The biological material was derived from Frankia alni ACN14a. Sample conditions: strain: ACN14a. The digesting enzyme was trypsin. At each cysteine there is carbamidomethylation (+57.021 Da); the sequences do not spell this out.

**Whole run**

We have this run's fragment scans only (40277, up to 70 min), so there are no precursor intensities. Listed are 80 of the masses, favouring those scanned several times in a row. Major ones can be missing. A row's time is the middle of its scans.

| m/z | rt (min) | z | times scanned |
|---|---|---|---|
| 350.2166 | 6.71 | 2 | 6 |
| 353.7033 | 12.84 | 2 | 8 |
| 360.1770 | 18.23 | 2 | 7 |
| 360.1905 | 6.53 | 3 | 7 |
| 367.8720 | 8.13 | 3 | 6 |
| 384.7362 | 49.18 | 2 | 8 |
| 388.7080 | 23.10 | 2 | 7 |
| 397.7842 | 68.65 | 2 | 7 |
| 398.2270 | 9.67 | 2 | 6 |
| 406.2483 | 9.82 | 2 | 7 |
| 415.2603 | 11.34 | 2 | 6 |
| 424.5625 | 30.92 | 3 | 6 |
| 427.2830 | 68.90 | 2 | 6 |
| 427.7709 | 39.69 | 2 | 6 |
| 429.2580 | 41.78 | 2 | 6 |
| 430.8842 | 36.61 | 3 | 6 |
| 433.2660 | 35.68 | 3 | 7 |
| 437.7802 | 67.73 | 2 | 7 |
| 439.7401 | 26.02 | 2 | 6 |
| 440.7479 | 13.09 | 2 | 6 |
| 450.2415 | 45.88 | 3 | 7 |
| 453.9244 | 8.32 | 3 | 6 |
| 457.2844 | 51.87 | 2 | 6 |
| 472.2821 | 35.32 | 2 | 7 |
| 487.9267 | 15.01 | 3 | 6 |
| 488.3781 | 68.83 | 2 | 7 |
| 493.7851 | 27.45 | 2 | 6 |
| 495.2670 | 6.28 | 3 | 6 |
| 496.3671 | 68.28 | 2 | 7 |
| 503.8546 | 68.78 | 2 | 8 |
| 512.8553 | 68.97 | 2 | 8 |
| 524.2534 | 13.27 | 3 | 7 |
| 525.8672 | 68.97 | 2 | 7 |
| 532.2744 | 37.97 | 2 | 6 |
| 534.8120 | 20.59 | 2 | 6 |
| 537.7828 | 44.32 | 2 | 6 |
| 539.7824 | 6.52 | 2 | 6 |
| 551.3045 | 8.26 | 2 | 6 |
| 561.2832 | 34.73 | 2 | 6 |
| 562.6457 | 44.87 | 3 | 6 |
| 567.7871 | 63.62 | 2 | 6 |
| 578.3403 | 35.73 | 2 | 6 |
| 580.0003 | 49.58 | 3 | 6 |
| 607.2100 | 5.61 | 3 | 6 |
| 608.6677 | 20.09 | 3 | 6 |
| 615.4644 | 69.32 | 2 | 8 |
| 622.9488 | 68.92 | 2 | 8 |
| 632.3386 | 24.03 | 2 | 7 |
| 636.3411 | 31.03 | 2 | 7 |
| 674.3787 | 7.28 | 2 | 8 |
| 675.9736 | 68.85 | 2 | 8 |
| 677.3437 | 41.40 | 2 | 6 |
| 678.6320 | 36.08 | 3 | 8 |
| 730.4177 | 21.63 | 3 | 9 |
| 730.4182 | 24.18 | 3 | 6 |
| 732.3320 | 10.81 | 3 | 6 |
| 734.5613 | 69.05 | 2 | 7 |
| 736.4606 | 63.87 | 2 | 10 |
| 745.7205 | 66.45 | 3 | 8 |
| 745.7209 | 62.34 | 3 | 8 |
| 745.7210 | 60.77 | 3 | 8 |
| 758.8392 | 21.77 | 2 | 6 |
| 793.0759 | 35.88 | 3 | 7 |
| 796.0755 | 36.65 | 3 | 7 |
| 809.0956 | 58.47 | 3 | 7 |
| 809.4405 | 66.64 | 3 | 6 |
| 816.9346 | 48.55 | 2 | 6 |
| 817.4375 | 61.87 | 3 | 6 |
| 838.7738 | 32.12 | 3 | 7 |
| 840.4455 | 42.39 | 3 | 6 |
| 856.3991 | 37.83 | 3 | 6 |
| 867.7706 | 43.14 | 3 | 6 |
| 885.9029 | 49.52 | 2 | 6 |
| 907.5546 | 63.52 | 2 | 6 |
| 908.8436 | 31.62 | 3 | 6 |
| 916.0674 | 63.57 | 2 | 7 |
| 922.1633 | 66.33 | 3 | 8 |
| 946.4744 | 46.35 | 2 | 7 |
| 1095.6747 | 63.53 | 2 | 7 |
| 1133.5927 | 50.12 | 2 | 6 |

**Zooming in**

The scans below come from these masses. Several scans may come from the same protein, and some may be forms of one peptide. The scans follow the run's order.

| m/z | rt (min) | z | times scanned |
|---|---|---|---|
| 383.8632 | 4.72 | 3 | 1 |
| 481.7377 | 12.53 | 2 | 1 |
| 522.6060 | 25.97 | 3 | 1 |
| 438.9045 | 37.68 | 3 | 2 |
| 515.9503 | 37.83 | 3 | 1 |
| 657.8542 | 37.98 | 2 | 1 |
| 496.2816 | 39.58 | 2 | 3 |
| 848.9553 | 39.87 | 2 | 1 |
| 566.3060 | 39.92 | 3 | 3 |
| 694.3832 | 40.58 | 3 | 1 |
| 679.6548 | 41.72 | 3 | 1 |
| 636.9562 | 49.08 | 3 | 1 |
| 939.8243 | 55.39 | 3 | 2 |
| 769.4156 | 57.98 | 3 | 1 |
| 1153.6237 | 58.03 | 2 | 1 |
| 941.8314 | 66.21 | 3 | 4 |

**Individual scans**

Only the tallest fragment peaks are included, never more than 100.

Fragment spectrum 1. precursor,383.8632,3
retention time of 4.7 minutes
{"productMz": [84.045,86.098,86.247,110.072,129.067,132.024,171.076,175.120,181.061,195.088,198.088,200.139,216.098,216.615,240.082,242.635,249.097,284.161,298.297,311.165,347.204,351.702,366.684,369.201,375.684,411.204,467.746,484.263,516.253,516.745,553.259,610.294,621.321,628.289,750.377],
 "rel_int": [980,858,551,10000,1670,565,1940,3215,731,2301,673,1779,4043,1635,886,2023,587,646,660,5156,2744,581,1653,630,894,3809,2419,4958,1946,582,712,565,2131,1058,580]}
Suggested sequence: TNLAEHHTAR (confidence 99%)
Source protein: Methyltransferase (FRAAL3635, Q0RJN4)
Peak annotations: 84.045 is imm E-H2O | 86.098 is imm L/I | 110.072 is imm H | 175.120 is y1+ | 198.088 is b2-H2O+ | 216.098 is b2+ | 242.635 is y4++ | 311.165 is y5++ | 347.204 is y3+ | 366.684 is y6-H2O++ | 375.684 is y6++ | 411.204 is y7++ | 467.746 is y8++ | 484.263 is y4+ | 516.253 is y9-NH3++ | 621.321 is y5+

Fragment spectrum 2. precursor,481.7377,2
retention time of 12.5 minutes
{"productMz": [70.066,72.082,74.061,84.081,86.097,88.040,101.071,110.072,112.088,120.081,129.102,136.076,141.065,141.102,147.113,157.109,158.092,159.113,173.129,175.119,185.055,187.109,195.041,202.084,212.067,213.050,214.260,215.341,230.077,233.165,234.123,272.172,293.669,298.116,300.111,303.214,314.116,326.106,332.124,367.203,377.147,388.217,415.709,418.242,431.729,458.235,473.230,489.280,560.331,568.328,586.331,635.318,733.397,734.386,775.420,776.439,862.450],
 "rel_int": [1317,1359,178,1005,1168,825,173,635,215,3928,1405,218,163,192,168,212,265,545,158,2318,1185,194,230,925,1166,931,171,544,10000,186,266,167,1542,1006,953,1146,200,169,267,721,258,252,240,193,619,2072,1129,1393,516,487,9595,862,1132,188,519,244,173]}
Suggested sequence: DNFPADRK (confidence 99%)
Source protein: Methyltransferase (FRAAL4831, Q0RGB6)
Peak annotations: 70.066 is imm P | 84.081 is imm K-NH3 | 88.040 is a1+ | 112.088 is imm R-NH3 | 120.081 is imm F | 129.102 is y1-H2O+ | 147.113 is y1+ | 202.084 is a2+ | 212.067 is b2-H2O+ | 213.050 is b2-NH3+ | 230.077 is b2+ | 293.669 is y5++ | 303.214 is y2+ | 367.203 is y6++ | 377.147 is b3+ | 415.709 is y7-NH3++ | 418.242 is y3+ | 473.230 is p-NH3++ | 489.280 is y4+ | 568.328 is y5-H2O+ | 586.331 is y5+ | 733.397 is y6+

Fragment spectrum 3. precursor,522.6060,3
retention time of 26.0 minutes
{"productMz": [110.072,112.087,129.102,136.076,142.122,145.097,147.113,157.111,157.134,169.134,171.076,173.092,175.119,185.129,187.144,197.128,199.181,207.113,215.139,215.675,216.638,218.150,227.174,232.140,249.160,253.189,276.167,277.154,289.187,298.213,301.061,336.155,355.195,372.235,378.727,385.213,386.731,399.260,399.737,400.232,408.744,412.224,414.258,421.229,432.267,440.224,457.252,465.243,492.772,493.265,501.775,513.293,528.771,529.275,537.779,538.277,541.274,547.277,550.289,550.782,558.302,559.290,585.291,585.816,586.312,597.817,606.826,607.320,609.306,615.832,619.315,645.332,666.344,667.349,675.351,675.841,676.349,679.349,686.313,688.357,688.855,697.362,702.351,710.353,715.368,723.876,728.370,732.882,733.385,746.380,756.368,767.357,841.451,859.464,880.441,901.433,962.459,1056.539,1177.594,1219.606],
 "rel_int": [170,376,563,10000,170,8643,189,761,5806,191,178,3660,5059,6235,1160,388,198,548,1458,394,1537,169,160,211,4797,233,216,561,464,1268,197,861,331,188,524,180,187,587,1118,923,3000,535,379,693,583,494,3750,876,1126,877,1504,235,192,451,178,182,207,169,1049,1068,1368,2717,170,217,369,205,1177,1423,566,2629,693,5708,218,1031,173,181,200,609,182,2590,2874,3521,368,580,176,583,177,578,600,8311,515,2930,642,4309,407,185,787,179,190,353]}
Suggested sequence: TAYIDADLRDTRR (confidence 99%)
Source protein: Methyltransferase (FRAAL4831, Q0RGB6)
Peak annotations: 112.087 is imm R-NH3 | 136.076 is imm Y | 145.097 is a2+ | 173.092 is b2+ | 175.119 is y1+ | 216.638 is y3++ | 249.160 is internal YI-CO | 277.154 is internal YI | 336.155 is b3+ | 399.737 is y6-H2O++ | 400.232 is y6-NH3++ | 408.744 is y6++ | 414.258 is y3-H2O+ | 432.267 is y3+ | 457.252 is y7-H2O++ | 465.243 is y11+++ | 492.772 is y8-H2O++ | 493.265 is y8-NH3++ | 501.775 is y8++ | 550.289 is y9-H2O++ | 550.782 is y9-NH3++ | 559.290 is y9++ | 606.826 is y10-H2O++ | 607.320 is y10-NH3++ | 615.832 is y10++ | 688.357 is y11-H2O++ | 688.855 is y11-NH3++ | 697.362 is y11++ | 723.876 is y12-H2O++ | 732.882 is y12++ | 733.385 is y12++ isotope
Probable second peptide in the scan: ALLTSTPQGR, charge 2, m/z 522.30; its peaks: 185.129 is b2+ | 232.140 is y2+ | 298.213 is b3+ | 399.260 is b4+ | 558.302 is y5+ | 645.332 is y6+ | 746.380 is y7+ | 859.464 is y8+

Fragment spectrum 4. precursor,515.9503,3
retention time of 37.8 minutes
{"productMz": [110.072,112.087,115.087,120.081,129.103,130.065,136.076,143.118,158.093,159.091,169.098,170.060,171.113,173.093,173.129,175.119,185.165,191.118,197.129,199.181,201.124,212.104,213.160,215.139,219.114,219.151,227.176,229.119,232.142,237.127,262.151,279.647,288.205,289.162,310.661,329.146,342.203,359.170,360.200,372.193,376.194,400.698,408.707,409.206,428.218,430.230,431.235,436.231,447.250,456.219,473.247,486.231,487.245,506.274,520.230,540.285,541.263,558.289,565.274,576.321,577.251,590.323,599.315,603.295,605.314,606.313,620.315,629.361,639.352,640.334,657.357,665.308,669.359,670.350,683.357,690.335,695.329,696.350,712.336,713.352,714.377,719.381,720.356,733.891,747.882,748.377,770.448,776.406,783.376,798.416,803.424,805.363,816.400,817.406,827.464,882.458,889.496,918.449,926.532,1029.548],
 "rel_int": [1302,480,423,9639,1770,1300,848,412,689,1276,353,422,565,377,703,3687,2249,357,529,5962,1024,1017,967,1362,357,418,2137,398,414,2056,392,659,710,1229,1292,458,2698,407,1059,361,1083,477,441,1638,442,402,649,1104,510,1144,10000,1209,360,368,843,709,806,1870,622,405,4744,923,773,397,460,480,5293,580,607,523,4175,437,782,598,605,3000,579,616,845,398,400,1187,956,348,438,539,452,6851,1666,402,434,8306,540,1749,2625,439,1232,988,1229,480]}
Suggested sequence: KTAEQVLGVFPNSR (confidence 99%)
Source protein: Methyltransferase (FRAAL4831, Q0RGB6)
Peak annotations: 112.087 is imm R-NH3 | 120.081 is imm F | 143.118 is internal LG-CO | 158.093 is y1-NH3+ | 171.113 is internal LG | 173.093 is internal TA | 175.119 is y1+ | 185.165 is internal VL-CO | 212.104 is internal PN | 213.160 is internal VL | 237.127 is y4++ | 262.151 is y2+ | 279.647 is b5++ | 310.661 is y5++ | 329.146 is internal AEQ | 359.170 is y3-NH3+ | 360.200 is y6++ | 376.194 is y3+ | 430.230 is b4+ | 456.219 is y4-NH3+ | 473.247 is y4+ | 541.263 is b5-NH3+ | 558.289 is b5+ | 603.295 is y5-NH3+ | 620.315 is y5+ | 629.361 is a6+ | 639.352 is b6-H2O+ | 640.334 is b6-NH3+ | 657.357 is b6+ | 719.381 is y6+ | 770.448 is b7+ | 776.406 is y7+ | 827.464 is b8+ | 889.496 is y8+ | 926.532 is b9+

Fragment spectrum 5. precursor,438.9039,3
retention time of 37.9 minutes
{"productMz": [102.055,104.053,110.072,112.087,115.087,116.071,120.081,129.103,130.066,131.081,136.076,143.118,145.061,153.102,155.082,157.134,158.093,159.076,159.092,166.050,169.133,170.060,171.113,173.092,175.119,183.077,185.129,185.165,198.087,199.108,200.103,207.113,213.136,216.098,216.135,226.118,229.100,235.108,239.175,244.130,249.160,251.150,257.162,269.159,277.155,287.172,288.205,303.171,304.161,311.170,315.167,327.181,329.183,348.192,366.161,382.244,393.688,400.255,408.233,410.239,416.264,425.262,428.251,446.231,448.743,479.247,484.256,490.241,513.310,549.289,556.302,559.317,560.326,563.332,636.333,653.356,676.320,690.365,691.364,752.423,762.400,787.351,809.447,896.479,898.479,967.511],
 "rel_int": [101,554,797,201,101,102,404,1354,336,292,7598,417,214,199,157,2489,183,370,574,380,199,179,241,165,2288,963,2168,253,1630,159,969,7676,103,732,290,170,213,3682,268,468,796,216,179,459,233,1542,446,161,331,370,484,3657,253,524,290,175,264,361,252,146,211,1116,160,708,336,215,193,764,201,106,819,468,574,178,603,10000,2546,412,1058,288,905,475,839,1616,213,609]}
Suggested sequence: AYLASGVPMHLR (confidence 99%)
Source protein: Methyltransferase (FRAAL4831, Q0RGB6)
Peak annotations: 104.053 is imm M | 110.072 is imm H | 112.087 is imm R-NH3 | 131.081 is internal AS-CO | 136.076 is imm Y | 145.061 is internal SG | 157.134 is internal LA-CO | 158.093 is y1-NH3+ | 159.076 is internal AS | 175.119 is y1+ | 185.129 is internal LA | 198.087 is internal ASG-H2O | 207.113 is a2+ | 213.136 is y3++ | 216.098 is internal ASG | 226.118 is internal SGV-H2O | 229.100 is internal PM | 235.108 is b2+ | 244.130 is internal SGV | 249.160 is internal YL-CO | 251.150 is internal HL | 277.155 is internal YL | 288.205 is y2+ | 315.167 is internal ASGV | 327.181 is y5++ | 329.183 is internal LASG | 348.192 is b3+ | 366.161 is internal PMH | 408.233 is y3-NH3+ | 425.262 is y3+ | 448.743 is y8++ | 479.247 is internal PMHL | 484.256 is y9++ | 556.302 is y4+ | 636.333 is y5-NH3+ | 653.356 is y5+ | 752.423 is y6+ | 809.447 is y7+ | 896.479 is y8+ | 967.511 is y9+

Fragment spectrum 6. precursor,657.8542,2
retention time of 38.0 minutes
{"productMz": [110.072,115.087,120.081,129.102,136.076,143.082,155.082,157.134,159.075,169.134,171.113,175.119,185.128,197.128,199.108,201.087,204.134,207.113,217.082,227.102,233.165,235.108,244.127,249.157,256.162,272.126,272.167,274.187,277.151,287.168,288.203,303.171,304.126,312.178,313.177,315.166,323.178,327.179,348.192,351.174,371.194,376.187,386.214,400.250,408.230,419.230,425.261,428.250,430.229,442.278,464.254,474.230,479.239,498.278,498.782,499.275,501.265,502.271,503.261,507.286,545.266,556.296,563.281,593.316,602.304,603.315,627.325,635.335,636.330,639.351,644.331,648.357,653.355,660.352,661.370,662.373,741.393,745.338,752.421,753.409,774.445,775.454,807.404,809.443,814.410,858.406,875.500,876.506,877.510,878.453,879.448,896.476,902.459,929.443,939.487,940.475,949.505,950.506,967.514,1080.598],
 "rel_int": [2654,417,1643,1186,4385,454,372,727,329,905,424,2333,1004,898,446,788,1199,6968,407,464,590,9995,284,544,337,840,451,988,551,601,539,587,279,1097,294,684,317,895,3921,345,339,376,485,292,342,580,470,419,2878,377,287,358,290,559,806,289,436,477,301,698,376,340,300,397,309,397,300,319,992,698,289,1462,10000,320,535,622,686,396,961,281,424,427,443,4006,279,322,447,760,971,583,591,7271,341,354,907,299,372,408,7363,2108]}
The same neutral mass as scan 5, in a different charge state and at about the same time. Recurring here: scan 5's y1+, y2+, y3+, y5+, y6+, y7+, y8+ and y9+.
Suggested sequence: AYLASGVPMHLR (confidence 99%)
Source protein: Methyltransferase (FRAAL4831, Q0RGB6)
Peak annotations: 110.072 is imm H | 136.076 is imm Y | 157.134 is internal LA-CO | 159.075 is internal AS | 169.134 is internal VP-CO | 175.119 is y1+ | 185.128 is internal LA | 197.128 is internal VP | 207.113 is a2+ | 235.108 is b2+ | 244.127 is internal SGV | 288.203 is y2+ | 315.166 is internal ASGV | 348.192 is b3+ | 419.230 is b4+ | 425.261 is y3+ | 479.239 is internal PMHL | 545.266 is b6-H2O+ | 563.281 is b6+ | 636.330 is y5-NH3+ | 653.355 is y5+ | 741.393 is b8-H2O+ | 752.421 is y6+ | 809.443 is y7+ | 879.448 is y8-NH3+ | 896.476 is y8+ | 949.505 is y9-H2O+ | 950.506 is y9-H2O+ isotope | 967.514 is y9+ | 1080.598 is y10+

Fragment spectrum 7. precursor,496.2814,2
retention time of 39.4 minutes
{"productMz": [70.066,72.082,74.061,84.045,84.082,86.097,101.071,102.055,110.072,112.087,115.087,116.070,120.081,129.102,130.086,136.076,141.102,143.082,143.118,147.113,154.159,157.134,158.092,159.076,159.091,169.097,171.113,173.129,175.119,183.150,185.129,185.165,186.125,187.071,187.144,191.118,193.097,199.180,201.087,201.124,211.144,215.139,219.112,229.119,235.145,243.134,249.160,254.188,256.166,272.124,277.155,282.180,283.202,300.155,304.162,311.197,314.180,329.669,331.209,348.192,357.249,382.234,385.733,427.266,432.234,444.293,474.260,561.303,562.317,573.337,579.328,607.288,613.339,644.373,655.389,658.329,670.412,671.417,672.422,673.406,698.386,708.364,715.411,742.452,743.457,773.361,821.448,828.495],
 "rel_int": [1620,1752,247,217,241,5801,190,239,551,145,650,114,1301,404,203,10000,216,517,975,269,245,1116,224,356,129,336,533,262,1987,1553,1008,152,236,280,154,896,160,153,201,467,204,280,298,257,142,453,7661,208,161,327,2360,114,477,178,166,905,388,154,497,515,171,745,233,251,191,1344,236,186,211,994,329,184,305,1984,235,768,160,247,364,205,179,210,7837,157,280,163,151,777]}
Suggested sequence: YLAAELGVR (confidence 99%)
Source protein: Methyltransferase (FRAAL4831, Q0RGB6)
Peak annotations: 72.082 is imm V | 84.045 is imm E-H2O | 86.097 is imm L/I | 102.055 is imm E | 112.087 is imm R-NH3 | 115.087 is internal AA-CO | 136.076 is imm Y | 143.082 is internal AA | 143.118 is internal LG-CO | 157.134 is internal LA-CO | 158.092 is y1-NH3+ | 171.113 is internal LG | 175.119 is y1+ | 185.129 is internal LA | 201.087 is internal AE | 215.139 is internal EL-CO | 243.134 is internal EL | 249.160 is a2+ | 256.166 is internal LAA | 272.124 is internal AAE | 277.155 is b2+ | 300.155 is internal ELG | 314.180 is y3-NH3+ | 331.209 is y3+ | 348.192 is b3+ | 427.266 is y4-NH3+ | 444.293 is y4+ | 573.337 is y5+ | 644.373 is y6+ | 698.386 is y7-NH3+ | 715.411 is y7+ | 828.495 is y8+

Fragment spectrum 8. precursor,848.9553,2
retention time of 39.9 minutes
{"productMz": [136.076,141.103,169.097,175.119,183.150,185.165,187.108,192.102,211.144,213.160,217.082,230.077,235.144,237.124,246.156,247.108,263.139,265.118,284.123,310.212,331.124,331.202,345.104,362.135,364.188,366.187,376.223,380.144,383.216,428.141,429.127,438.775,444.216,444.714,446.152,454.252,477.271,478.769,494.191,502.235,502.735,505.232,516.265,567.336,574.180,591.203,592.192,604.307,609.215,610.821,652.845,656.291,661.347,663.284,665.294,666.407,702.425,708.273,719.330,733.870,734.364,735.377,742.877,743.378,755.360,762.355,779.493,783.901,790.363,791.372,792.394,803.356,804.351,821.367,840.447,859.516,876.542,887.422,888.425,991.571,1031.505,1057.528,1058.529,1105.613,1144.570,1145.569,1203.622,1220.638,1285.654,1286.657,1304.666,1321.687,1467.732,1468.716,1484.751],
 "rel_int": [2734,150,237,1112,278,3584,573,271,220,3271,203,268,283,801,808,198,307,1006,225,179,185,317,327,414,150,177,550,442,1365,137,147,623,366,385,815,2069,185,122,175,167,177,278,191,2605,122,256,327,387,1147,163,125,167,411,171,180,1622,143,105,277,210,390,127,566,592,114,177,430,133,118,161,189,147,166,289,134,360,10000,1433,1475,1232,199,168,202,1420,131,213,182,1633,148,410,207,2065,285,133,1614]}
Suggested sequence: IVYTDNDPIVLAHAR (confidence 99%)
Source protein: Methyltransferase (FRAAL4831, Q0RGB6)
Peak annotations: 136.076 is imm Y | 175.119 is y1+ | 183.150 is internal PI-CO | 185.165 is a2+ | 211.144 is internal PI | 213.160 is b2+ | 217.082 is internal TD | 230.077 is internal DN | 235.144 is internal VY-CO | 237.124 is internal YT-CO | 246.156 is y2+ | 247.108 is internal YT-H2O | 263.139 is internal VY | 265.118 is internal YT | 310.212 is internal PIV | 331.124 is internal TDN | 345.104 is internal DND | 362.135 is internal YTD-H2O | 364.188 is internal VYT | 366.187 is y3-NH3+ | 376.223 is b3+ | 380.144 is internal YTD | 383.216 is y3+ | 438.775 is y8++ | 446.152 is internal TDND | 454.252 is y4+ | 477.271 is b4+ | 494.191 is internal YTDN | 567.336 is y5+ | 610.821 is y11++ | 661.347 is y12++ | 666.407 is y6+ | 733.870 is y13-H2O++ | 734.364 is y13-NH3++ | 742.877 is y13++ | 743.378 is y13++ isotope | 779.493 is y7+ | 783.901 is y14-NH3++ | 803.356 is b7-H2O+ | 821.367 is b7+ | 840.447 is p-NH3++ | 859.516 is y8-NH3+ | 876.542 is y8+ | 991.571 is y9+ | 1031.505 is b9+ | 1105.613 is y10+ | 1203.622 is y11-NH3+ | 1220.638 is y11+ | 1304.666 is y12-NH3+ | 1321.687 is y12+ | 1467.732 is y13-NH3+ | 1484.751 is y13+
Probable second peptide in the scan: DVPGDQHQVGTTYSGLPADVSAGDR, charge 3, m/z 848.06; its peaks: 604.307 is y6+ | 719.330 is y7+ | 887.422 is y9+ | 1057.528 is y11+

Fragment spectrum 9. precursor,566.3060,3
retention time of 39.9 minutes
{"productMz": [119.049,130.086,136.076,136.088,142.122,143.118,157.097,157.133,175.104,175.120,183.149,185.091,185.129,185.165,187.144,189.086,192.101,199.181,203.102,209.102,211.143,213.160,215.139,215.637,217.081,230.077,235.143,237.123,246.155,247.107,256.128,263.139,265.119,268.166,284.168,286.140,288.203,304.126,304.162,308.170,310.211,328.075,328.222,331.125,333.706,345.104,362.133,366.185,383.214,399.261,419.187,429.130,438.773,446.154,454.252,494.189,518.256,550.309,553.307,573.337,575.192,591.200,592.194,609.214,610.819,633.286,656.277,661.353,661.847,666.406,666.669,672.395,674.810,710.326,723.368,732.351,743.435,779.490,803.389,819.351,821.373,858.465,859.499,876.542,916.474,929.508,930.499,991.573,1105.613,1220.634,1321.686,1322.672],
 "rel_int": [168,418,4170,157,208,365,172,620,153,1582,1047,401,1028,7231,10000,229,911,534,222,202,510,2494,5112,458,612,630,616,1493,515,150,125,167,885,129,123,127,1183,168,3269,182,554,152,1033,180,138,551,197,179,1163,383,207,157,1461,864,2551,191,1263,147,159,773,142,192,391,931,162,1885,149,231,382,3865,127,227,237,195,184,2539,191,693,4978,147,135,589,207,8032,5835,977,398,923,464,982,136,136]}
Same neutral mass as scan 8, at another charge and at about the same time. The peaks in common include scan 8's y8+, y8++, y9+, y10+, y11+, y11++, y12+ and y12++.
Suggested sequence: IVYTDNDPIVLAHAR (confidence 99%)
Source protein: Methyltransferase (FRAAL4831, Q0RGB6)
Peak annotations: 136.076 is imm Y | 175.120 is y1+ | 185.165 is a2+ | 213.160 is b2+ | 246.155 is y2+ | 284.168 is y5++ | 310.211 is internal PIV | 331.125 is internal TDN | 333.706 is y6++ | 345.104 is internal DND | 366.185 is y3-NH3+ | 383.214 is y3+ | 438.773 is y8++ | 446.154 is internal TDND | 454.252 is y4+ | 494.189 is internal YTDN | 550.309 is y5-NH3+ | 553.307 is y10++ | 610.819 is y11++ | 661.353 is y12++ | 666.406 is y6+ | 779.490 is y7+ | 821.373 is b7+ | 876.542 is y8+ | 991.573 is y9+ | 1105.613 is y10+ | 1220.634 is y11+ | 1321.686 is y12+

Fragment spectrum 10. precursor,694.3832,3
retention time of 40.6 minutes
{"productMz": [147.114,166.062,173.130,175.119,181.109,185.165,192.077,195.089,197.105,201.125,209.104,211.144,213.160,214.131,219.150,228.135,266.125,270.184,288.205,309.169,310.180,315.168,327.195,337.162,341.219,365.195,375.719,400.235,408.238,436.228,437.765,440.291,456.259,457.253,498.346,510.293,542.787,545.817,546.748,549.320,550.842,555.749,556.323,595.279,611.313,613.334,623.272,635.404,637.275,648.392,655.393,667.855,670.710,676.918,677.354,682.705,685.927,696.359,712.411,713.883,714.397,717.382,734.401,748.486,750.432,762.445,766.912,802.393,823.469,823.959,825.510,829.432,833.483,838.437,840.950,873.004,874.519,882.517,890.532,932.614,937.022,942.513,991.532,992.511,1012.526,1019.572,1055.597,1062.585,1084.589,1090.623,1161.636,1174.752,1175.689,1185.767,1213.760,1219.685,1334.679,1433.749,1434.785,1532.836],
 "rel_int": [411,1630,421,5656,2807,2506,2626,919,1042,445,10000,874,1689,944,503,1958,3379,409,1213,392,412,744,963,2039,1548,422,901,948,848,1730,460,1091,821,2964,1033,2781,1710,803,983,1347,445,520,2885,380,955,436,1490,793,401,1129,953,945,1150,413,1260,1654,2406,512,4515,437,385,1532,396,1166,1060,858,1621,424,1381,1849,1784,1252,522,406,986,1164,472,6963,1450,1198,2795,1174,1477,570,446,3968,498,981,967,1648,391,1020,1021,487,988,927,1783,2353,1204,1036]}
Suggested sequence: AHGAVLVVDEAHGLGVVGPAGR (confidence 99%)
Source protein: 8-amino-7-oxononanoate synthase (bioF, Q0RD48)
Peak annotations: 175.119 is y1+ | 181.109 is a2+ | 185.165 is internal VL-CO | 195.089 is internal HG | 209.104 is b2+ | 213.160 is internal VL | 214.131 is y2-H2O+ | 228.135 is internal GAV | 266.125 is b3+ | 270.184 is internal LGV | 309.169 is a4+ | 337.162 is b4+ | 341.219 is internal GAVL | 365.195 is internal HGAV | 400.235 is y4+ | 408.238 is a5+ | 436.228 is b5+ | 457.253 is y5+ | 510.293 is y11++ | 545.817 is y12++ | 549.320 is b6+ | 556.323 is y6+ | 648.392 is b7+ | 655.393 is y7+ | 667.855 is y14++ | 712.411 is y8+ | 713.883 is b15++ | 717.382 is y15++ | 766.912 is y16++ | 823.469 is y17++ | 825.510 is y9+ | 873.004 is y18++ | 882.517 is y10+ | 937.022 is y20++ | 991.532 is b10+ | 1019.572 is y11+ | 1090.623 is y12+ | 1334.679 is y14+ | 1433.749 is y15+ | 1532.836 is y16+

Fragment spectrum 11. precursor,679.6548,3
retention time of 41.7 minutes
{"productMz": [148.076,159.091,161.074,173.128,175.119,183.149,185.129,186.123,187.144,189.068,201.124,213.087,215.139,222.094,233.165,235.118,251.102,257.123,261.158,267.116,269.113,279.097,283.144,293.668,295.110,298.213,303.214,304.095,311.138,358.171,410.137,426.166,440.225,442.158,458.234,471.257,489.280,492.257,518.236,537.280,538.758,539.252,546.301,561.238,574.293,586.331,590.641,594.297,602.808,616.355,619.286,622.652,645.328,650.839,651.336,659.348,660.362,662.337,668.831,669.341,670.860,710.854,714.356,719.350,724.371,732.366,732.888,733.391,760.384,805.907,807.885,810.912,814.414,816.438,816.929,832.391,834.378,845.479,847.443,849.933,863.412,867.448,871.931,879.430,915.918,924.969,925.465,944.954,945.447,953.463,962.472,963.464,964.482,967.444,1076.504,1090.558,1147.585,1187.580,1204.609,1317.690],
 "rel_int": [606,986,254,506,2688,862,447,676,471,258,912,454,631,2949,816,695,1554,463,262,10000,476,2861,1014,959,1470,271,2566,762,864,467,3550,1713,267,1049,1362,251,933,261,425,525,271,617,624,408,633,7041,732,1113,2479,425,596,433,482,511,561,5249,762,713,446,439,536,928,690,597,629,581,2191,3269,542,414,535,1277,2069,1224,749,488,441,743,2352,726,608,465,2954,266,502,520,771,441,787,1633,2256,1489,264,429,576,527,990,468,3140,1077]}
Compared with scan 2, this peptide measures about 1074.48 Da heavier. The peaks in common include that scan's y2+, y4+, y5+, y5++ and y6+.
Suggested sequence: MYDYFLGGKDNFPADRK (confidence 99%)
Source protein: Methyltransferase (FRAAL4831, Q0RGB6)
Peak annotations: 186.123 is internal GK | 233.165 is internal FL-CO | 251.102 is internal YD-CO | 261.158 is internal FL | 267.116 is a2+ | 279.097 is internal YD | 283.144 is internal YF-CO | 293.668 is y5++ | 295.110 is b2+ | 303.214 is y2+ | 311.138 is internal YF | 358.171 is internal KDN | 410.137 is b3+ | 426.166 is internal DYF | 440.225 is internal PADR | 442.158 is internal YDY | 489.280 is y4+ | 539.252 is internal DYFL | 574.293 is y10++ | 586.331 is y5+ | 594.297 is y11-NH3++ | 602.808 is y11++ | 650.839 is y12-NH3++ | 651.336 is y12-NH3++ isotope | 659.348 is y12++ | 724.371 is y13-NH3++ | 732.888 is y13++ | 733.391 is y6+ | 805.907 is y14-NH3++ | 814.414 is y14++ | 847.443 is y7+ | 863.412 is y15-NH3++ | 871.931 is y15++ | 944.954 is y16-NH3++ | 945.447 is y8-NH3+ | 953.463 is y16++ | 962.472 is y8+ | 1090.558 is y9+ | 1147.585 is y10+ | 1187.580 is y11-NH3+ | 1204.609 is y11+ | 1317.690 is y12+

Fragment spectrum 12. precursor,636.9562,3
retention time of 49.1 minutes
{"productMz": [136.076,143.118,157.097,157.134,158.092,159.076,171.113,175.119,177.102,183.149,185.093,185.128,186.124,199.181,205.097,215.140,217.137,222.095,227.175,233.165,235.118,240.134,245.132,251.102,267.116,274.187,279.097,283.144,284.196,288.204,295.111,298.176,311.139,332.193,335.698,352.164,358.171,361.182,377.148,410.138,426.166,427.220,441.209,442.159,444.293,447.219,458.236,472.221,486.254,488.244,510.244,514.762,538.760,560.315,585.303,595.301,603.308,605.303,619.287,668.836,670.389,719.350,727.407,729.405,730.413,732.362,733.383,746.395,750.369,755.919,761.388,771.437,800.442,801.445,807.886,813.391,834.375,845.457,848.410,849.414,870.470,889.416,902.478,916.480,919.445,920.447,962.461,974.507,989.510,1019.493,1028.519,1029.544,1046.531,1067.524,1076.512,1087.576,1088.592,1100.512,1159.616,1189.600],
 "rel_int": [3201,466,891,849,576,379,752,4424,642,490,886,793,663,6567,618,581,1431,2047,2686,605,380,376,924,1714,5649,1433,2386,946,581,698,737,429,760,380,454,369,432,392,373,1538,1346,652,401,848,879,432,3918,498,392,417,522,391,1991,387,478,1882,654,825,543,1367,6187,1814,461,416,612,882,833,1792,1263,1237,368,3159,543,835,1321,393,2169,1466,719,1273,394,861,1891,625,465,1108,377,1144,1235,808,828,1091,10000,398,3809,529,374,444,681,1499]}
Relative to scan 11, this peptide measures about 128.10 Da lighter. The peaks in common include scan 11's b2+ and b3+. Moved by the same mass: scan 11's y2+ to 175.119 (y1+ here), y4+ to 361.182 (y3+ here), y5+ to 458.236 (y4+ here), y6+ to 605.303 (y5+ here), y7+ to 719.350 (y6+ here).
Suggested sequence: MYDYFLGGKDNFPADR (confidence 99%)
Source protein: Methyltransferase (FRAAL4831, Q0RGB6)
Peak annotations: 136.076 is imm Y | 158.092 is y1-NH3+ | 175.119 is y1+ | 267.116 is a2+ | 295.111 is b2+ | 358.171 is internal KDN | 361.182 is y3+ | 377.148 is internal DNF | 410.138 is b3+ | 426.166 is internal DYF | 441.209 is y4-NH3+ | 442.159 is internal YDY | 458.236 is y4+ | 510.244 is y9++ | 538.760 is y10++ | 595.301 is y11++ | 605.303 is y5+ | 668.836 is y12++ | 719.350 is y6+ | 750.369 is y13++ | 807.886 is y14++ | 834.375 is y7+ | 889.416 is y15++ | 962.461 is y8+ | 1019.493 is y9+ | 1076.512 is y10+ | 1189.600 is y11+

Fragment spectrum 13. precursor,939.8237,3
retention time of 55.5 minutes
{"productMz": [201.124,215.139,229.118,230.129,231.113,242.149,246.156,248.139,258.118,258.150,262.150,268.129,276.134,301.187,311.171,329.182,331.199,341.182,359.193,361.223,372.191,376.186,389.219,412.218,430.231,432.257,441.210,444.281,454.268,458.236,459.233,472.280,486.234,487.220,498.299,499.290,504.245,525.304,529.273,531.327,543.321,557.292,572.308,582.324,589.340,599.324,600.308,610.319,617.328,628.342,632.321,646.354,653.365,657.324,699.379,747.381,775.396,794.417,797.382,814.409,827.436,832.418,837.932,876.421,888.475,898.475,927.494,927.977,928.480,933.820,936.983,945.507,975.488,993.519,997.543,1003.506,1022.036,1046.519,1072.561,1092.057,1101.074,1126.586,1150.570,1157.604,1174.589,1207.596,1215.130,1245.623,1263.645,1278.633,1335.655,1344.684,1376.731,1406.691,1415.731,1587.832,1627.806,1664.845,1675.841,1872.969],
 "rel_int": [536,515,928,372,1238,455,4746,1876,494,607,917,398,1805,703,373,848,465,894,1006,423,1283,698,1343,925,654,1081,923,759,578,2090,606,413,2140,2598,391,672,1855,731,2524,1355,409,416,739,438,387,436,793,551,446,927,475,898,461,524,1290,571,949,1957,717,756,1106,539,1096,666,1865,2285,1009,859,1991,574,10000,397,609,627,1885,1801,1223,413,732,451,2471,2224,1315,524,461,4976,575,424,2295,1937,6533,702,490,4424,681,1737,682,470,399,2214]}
Suggested sequence: QFLDIGTGIPTSPNLHEVAQAVAPDAR (confidence 99%)
Source protein: Methyltransferase (FRAAL4831, Q0RGB6)
Peak annotations: 201.124 is internal LD-CO | 229.118 is internal LD | 242.149 is internal AVA | 246.156 is y2+ | 248.139 is a2+ | 276.134 is b2+ | 329.182 is internal IGTG | 361.223 is a3+ | 372.191 is b3-NH3+ | 376.186 is internal FLD | 389.219 is b3+ | 412.218 is internal SPNL | 441.210 is y4-NH3+ | 458.236 is y4+ | 486.234 is b4-H2O+ | 487.220 is b4-NH3+ | 504.245 is b4+ | 529.273 is y5+ | 599.324 is b5-H2O+ | 600.308 is b5-NH3+ | 610.319 is internal PTSPNL | 617.328 is b5+ | 628.342 is y6+ | 632.321 is y12++ | 657.324 is b6-NH3+ | 699.379 is y7+ | 775.396 is b7+ | 794.417 is y15++ | 814.409 is b8-H2O+ | 827.436 is y8+ | 832.418 is b8+ | 837.932 is y16++ | 898.475 is y9+ | 927.494 is b9-H2O+ | 927.977 is y18-H2O++ | 928.480 is b9-NH3+ | 933.820 is p-H2O+++ | 936.983 is y18++ | 945.507 is b9+ | 993.519 is y19++ | 997.543 is y10+ | 1022.036 is y20++ | 1072.561 is y21++ | 1092.057 is y22-H2O++ | 1101.074 is y22++ | 1126.586 is y11+ | 1157.604 is y23++ | 1215.130 is y24++ | 1263.645 is y12+ | 1376.731 is y13+ | 1587.832 is y15+ | 1872.969 is y18+

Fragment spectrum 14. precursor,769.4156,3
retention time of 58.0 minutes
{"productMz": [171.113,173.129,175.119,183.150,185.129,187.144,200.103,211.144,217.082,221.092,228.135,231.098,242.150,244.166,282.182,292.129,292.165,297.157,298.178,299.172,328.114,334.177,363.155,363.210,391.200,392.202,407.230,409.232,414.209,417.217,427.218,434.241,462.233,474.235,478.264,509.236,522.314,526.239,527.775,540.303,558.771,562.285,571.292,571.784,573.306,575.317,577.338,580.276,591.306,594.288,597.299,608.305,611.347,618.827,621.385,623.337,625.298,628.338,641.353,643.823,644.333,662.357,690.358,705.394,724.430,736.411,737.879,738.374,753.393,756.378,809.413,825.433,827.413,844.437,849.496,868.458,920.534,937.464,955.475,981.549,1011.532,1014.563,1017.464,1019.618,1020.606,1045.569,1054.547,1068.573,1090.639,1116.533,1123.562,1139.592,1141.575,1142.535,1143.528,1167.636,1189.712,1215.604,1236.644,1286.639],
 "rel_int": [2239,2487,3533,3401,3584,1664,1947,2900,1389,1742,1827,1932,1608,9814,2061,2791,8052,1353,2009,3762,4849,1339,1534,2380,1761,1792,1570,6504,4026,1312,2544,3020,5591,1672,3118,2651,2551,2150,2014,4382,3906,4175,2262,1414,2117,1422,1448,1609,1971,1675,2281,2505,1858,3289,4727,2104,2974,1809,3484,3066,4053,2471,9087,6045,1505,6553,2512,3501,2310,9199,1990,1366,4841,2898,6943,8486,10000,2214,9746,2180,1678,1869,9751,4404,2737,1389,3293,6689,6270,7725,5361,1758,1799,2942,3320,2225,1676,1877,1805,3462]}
Suggested sequence: AIPLSELTDAQVSIYGAVAYKP (confidence 99%)
Source protein: Methyltransferase (FRAAL4831, Q0RGB6)
Peak annotations: 185.129 is b2+ | 244.166 is y2+ | 282.182 is b3+ | 407.230 is y3+ | 478.264 is y4+ | 575.317 is y11-H2O++ | 577.338 is y5+ | 611.347 is b6+ | 705.394 is y7+ | 724.430 is b7+ | 868.458 is y8+ | 981.549 is y9+ | 1011.532 is b10+ | 1068.573 is y10+ | 1139.592 is b11+ | 1167.636 is y11+
Probable second peptide in the scan: GRDYVVPDDVVAVALDVLPHR, charge 3, m/z 769.08; its peaks: 175.119 is y1+ | 409.232 is y3+ | 522.314 is y4+ | 621.385 is y5+ | 690.358 is b6+ | 736.411 is y6+ | 849.496 is y7+ | 920.534 is y8+ | 1017.464 is b9+ | 1090.639 is y10+ | 1116.533 is b10+ | 1189.712 is y11+ | 1215.604 is b11+ | 1286.639 is b12+

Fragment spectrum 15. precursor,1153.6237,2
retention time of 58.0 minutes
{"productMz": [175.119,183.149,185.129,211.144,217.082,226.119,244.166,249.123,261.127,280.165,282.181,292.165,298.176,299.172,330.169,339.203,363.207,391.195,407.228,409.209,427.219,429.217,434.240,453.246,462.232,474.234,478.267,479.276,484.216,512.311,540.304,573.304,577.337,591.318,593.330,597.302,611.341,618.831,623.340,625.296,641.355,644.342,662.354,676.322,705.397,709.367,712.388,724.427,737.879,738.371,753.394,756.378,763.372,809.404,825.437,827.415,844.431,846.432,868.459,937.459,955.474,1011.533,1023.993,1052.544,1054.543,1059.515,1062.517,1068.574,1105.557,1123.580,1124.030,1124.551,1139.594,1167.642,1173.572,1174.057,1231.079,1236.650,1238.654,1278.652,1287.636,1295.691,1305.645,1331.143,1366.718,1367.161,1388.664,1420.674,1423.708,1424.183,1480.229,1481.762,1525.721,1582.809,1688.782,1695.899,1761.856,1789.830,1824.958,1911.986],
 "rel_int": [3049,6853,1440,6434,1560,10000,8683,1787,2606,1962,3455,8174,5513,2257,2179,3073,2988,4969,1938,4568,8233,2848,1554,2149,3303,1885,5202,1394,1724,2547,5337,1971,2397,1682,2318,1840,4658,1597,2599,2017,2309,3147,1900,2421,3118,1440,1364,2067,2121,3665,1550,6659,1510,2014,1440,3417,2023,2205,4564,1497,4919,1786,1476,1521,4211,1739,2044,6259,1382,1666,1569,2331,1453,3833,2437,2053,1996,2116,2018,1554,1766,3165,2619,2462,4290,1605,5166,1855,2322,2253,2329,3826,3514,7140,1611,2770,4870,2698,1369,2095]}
Same neutral mass as scan 14, in a different charge state and at about the same time. The peaks in common include scan 14's y2+, y3+, y4+, y5+, y7+, y8+, y10+ and y11+.
Suggested sequence: AIPLSELTDAQVSIYGAVAYKP (confidence 90%)
Source protein: Methyltransferase (FRAAL4831, Q0RGB6)
Peak annotations: 185.129 is b2+ | 244.166 is y2+ | 280.165 is internal PLS-H2O | 282.181 is b3+ | 298.176 is internal PLS | 299.172 is internal AQV | 330.169 is internal LSE | 391.195 is internal YGAV | 407.228 is y3+ | 427.219 is internal PLSE | 478.267 is y4+ | 540.304 is internal PLSEL | 577.337 is y5+ | 593.330 is b6-H2O+ | 611.341 is b6+ | 641.355 is internal PLSELT | 705.397 is y7+ | 724.427 is b7+ | 868.459 is y8+ | 1011.533 is b10+ | 1052.544 is y20-H2O++ | 1068.574 is y10+ | 1139.594 is b11+ | 1167.642 is y11+ | 1238.654 is b12+ | 1295.691 is y12+ | 1366.718 is y13+ | 1481.762 is y14+ | 1582.809 is y15+ | 1695.899 is y16+ | 1824.958 is y17+ | 1911.986 is y18+

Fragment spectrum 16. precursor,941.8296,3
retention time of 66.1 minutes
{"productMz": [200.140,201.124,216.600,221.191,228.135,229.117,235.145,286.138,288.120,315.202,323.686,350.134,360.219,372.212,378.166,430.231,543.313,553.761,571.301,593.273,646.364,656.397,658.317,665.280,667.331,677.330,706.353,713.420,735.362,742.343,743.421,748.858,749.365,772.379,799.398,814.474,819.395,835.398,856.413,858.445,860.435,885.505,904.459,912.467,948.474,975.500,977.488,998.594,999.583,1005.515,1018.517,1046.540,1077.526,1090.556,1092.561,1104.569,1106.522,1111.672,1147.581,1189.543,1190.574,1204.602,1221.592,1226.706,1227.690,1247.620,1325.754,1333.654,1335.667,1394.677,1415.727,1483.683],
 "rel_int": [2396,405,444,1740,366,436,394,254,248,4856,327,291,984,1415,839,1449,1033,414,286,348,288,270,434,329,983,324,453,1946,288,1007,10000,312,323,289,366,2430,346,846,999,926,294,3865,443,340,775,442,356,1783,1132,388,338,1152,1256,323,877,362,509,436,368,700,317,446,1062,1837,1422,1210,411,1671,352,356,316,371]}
Suggested sequence: none found

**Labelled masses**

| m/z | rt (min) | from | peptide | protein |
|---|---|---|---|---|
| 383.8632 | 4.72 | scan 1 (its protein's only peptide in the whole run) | TNLAEHHTAR | Methyltransferase (Q0RJN4) (rests on one peptide) |
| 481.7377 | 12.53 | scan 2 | DNFPADRK | Methyltransferase (Q0RGB6) |
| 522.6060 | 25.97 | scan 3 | TAYIDADLRDTRR | Methyltransferase (Q0RGB6) |
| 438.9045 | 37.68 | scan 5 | AYLASGVPMHLR | Methyltransferase (Q0RGB6) |
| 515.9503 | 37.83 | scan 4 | KTAEQVLGVFPNSR | Methyltransferase (Q0RGB6) |
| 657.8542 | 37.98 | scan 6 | AYLASGVPMHLR | Methyltransferase (Q0RGB6) |
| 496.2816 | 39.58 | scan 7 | YLAAELGVR | Methyltransferase (Q0RGB6) |
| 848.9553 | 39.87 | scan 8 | IVYTDNDPIVLAHAR | Methyltransferase (Q0RGB6) |
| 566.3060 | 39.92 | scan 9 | IVYTDNDPIVLAHAR | Methyltransferase (Q0RGB6) |
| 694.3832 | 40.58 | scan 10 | AHGAVLVVDEAHGLGVVGPAGR | bioF |
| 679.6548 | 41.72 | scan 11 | MYDYFLGGKDNFPADRK | Methyltransferase (Q0RGB6) |
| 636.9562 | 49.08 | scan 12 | MYDYFLGGKDNFPADR | Methyltransferase (Q0RGB6) |
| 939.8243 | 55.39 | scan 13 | QFLDIGTGIPTSPNLHEVAQAVAPDAR | Methyltransferase (Q0RGB6) |
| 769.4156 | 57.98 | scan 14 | AIPLSELTDAQVSIYGAVAYKP | Methyltransferase (Q0RGB6) |
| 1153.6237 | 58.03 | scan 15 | AIPLSELTDAQVSIYGAVAYKP | Methyltransferase (Q0RGB6) |
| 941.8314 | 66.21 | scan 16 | unassigned | - |

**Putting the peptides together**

- Scans 2, 3, 4, 5, 6, 7, 8, 9, 11, 12, 13, 14 and 15: 10 peptides of Methyltransferase (FRAAL4831, Q0RGB6). These scans cover residues 29-58, 74-124, 135-147, 217-228 and 281-302 of its 302 residues.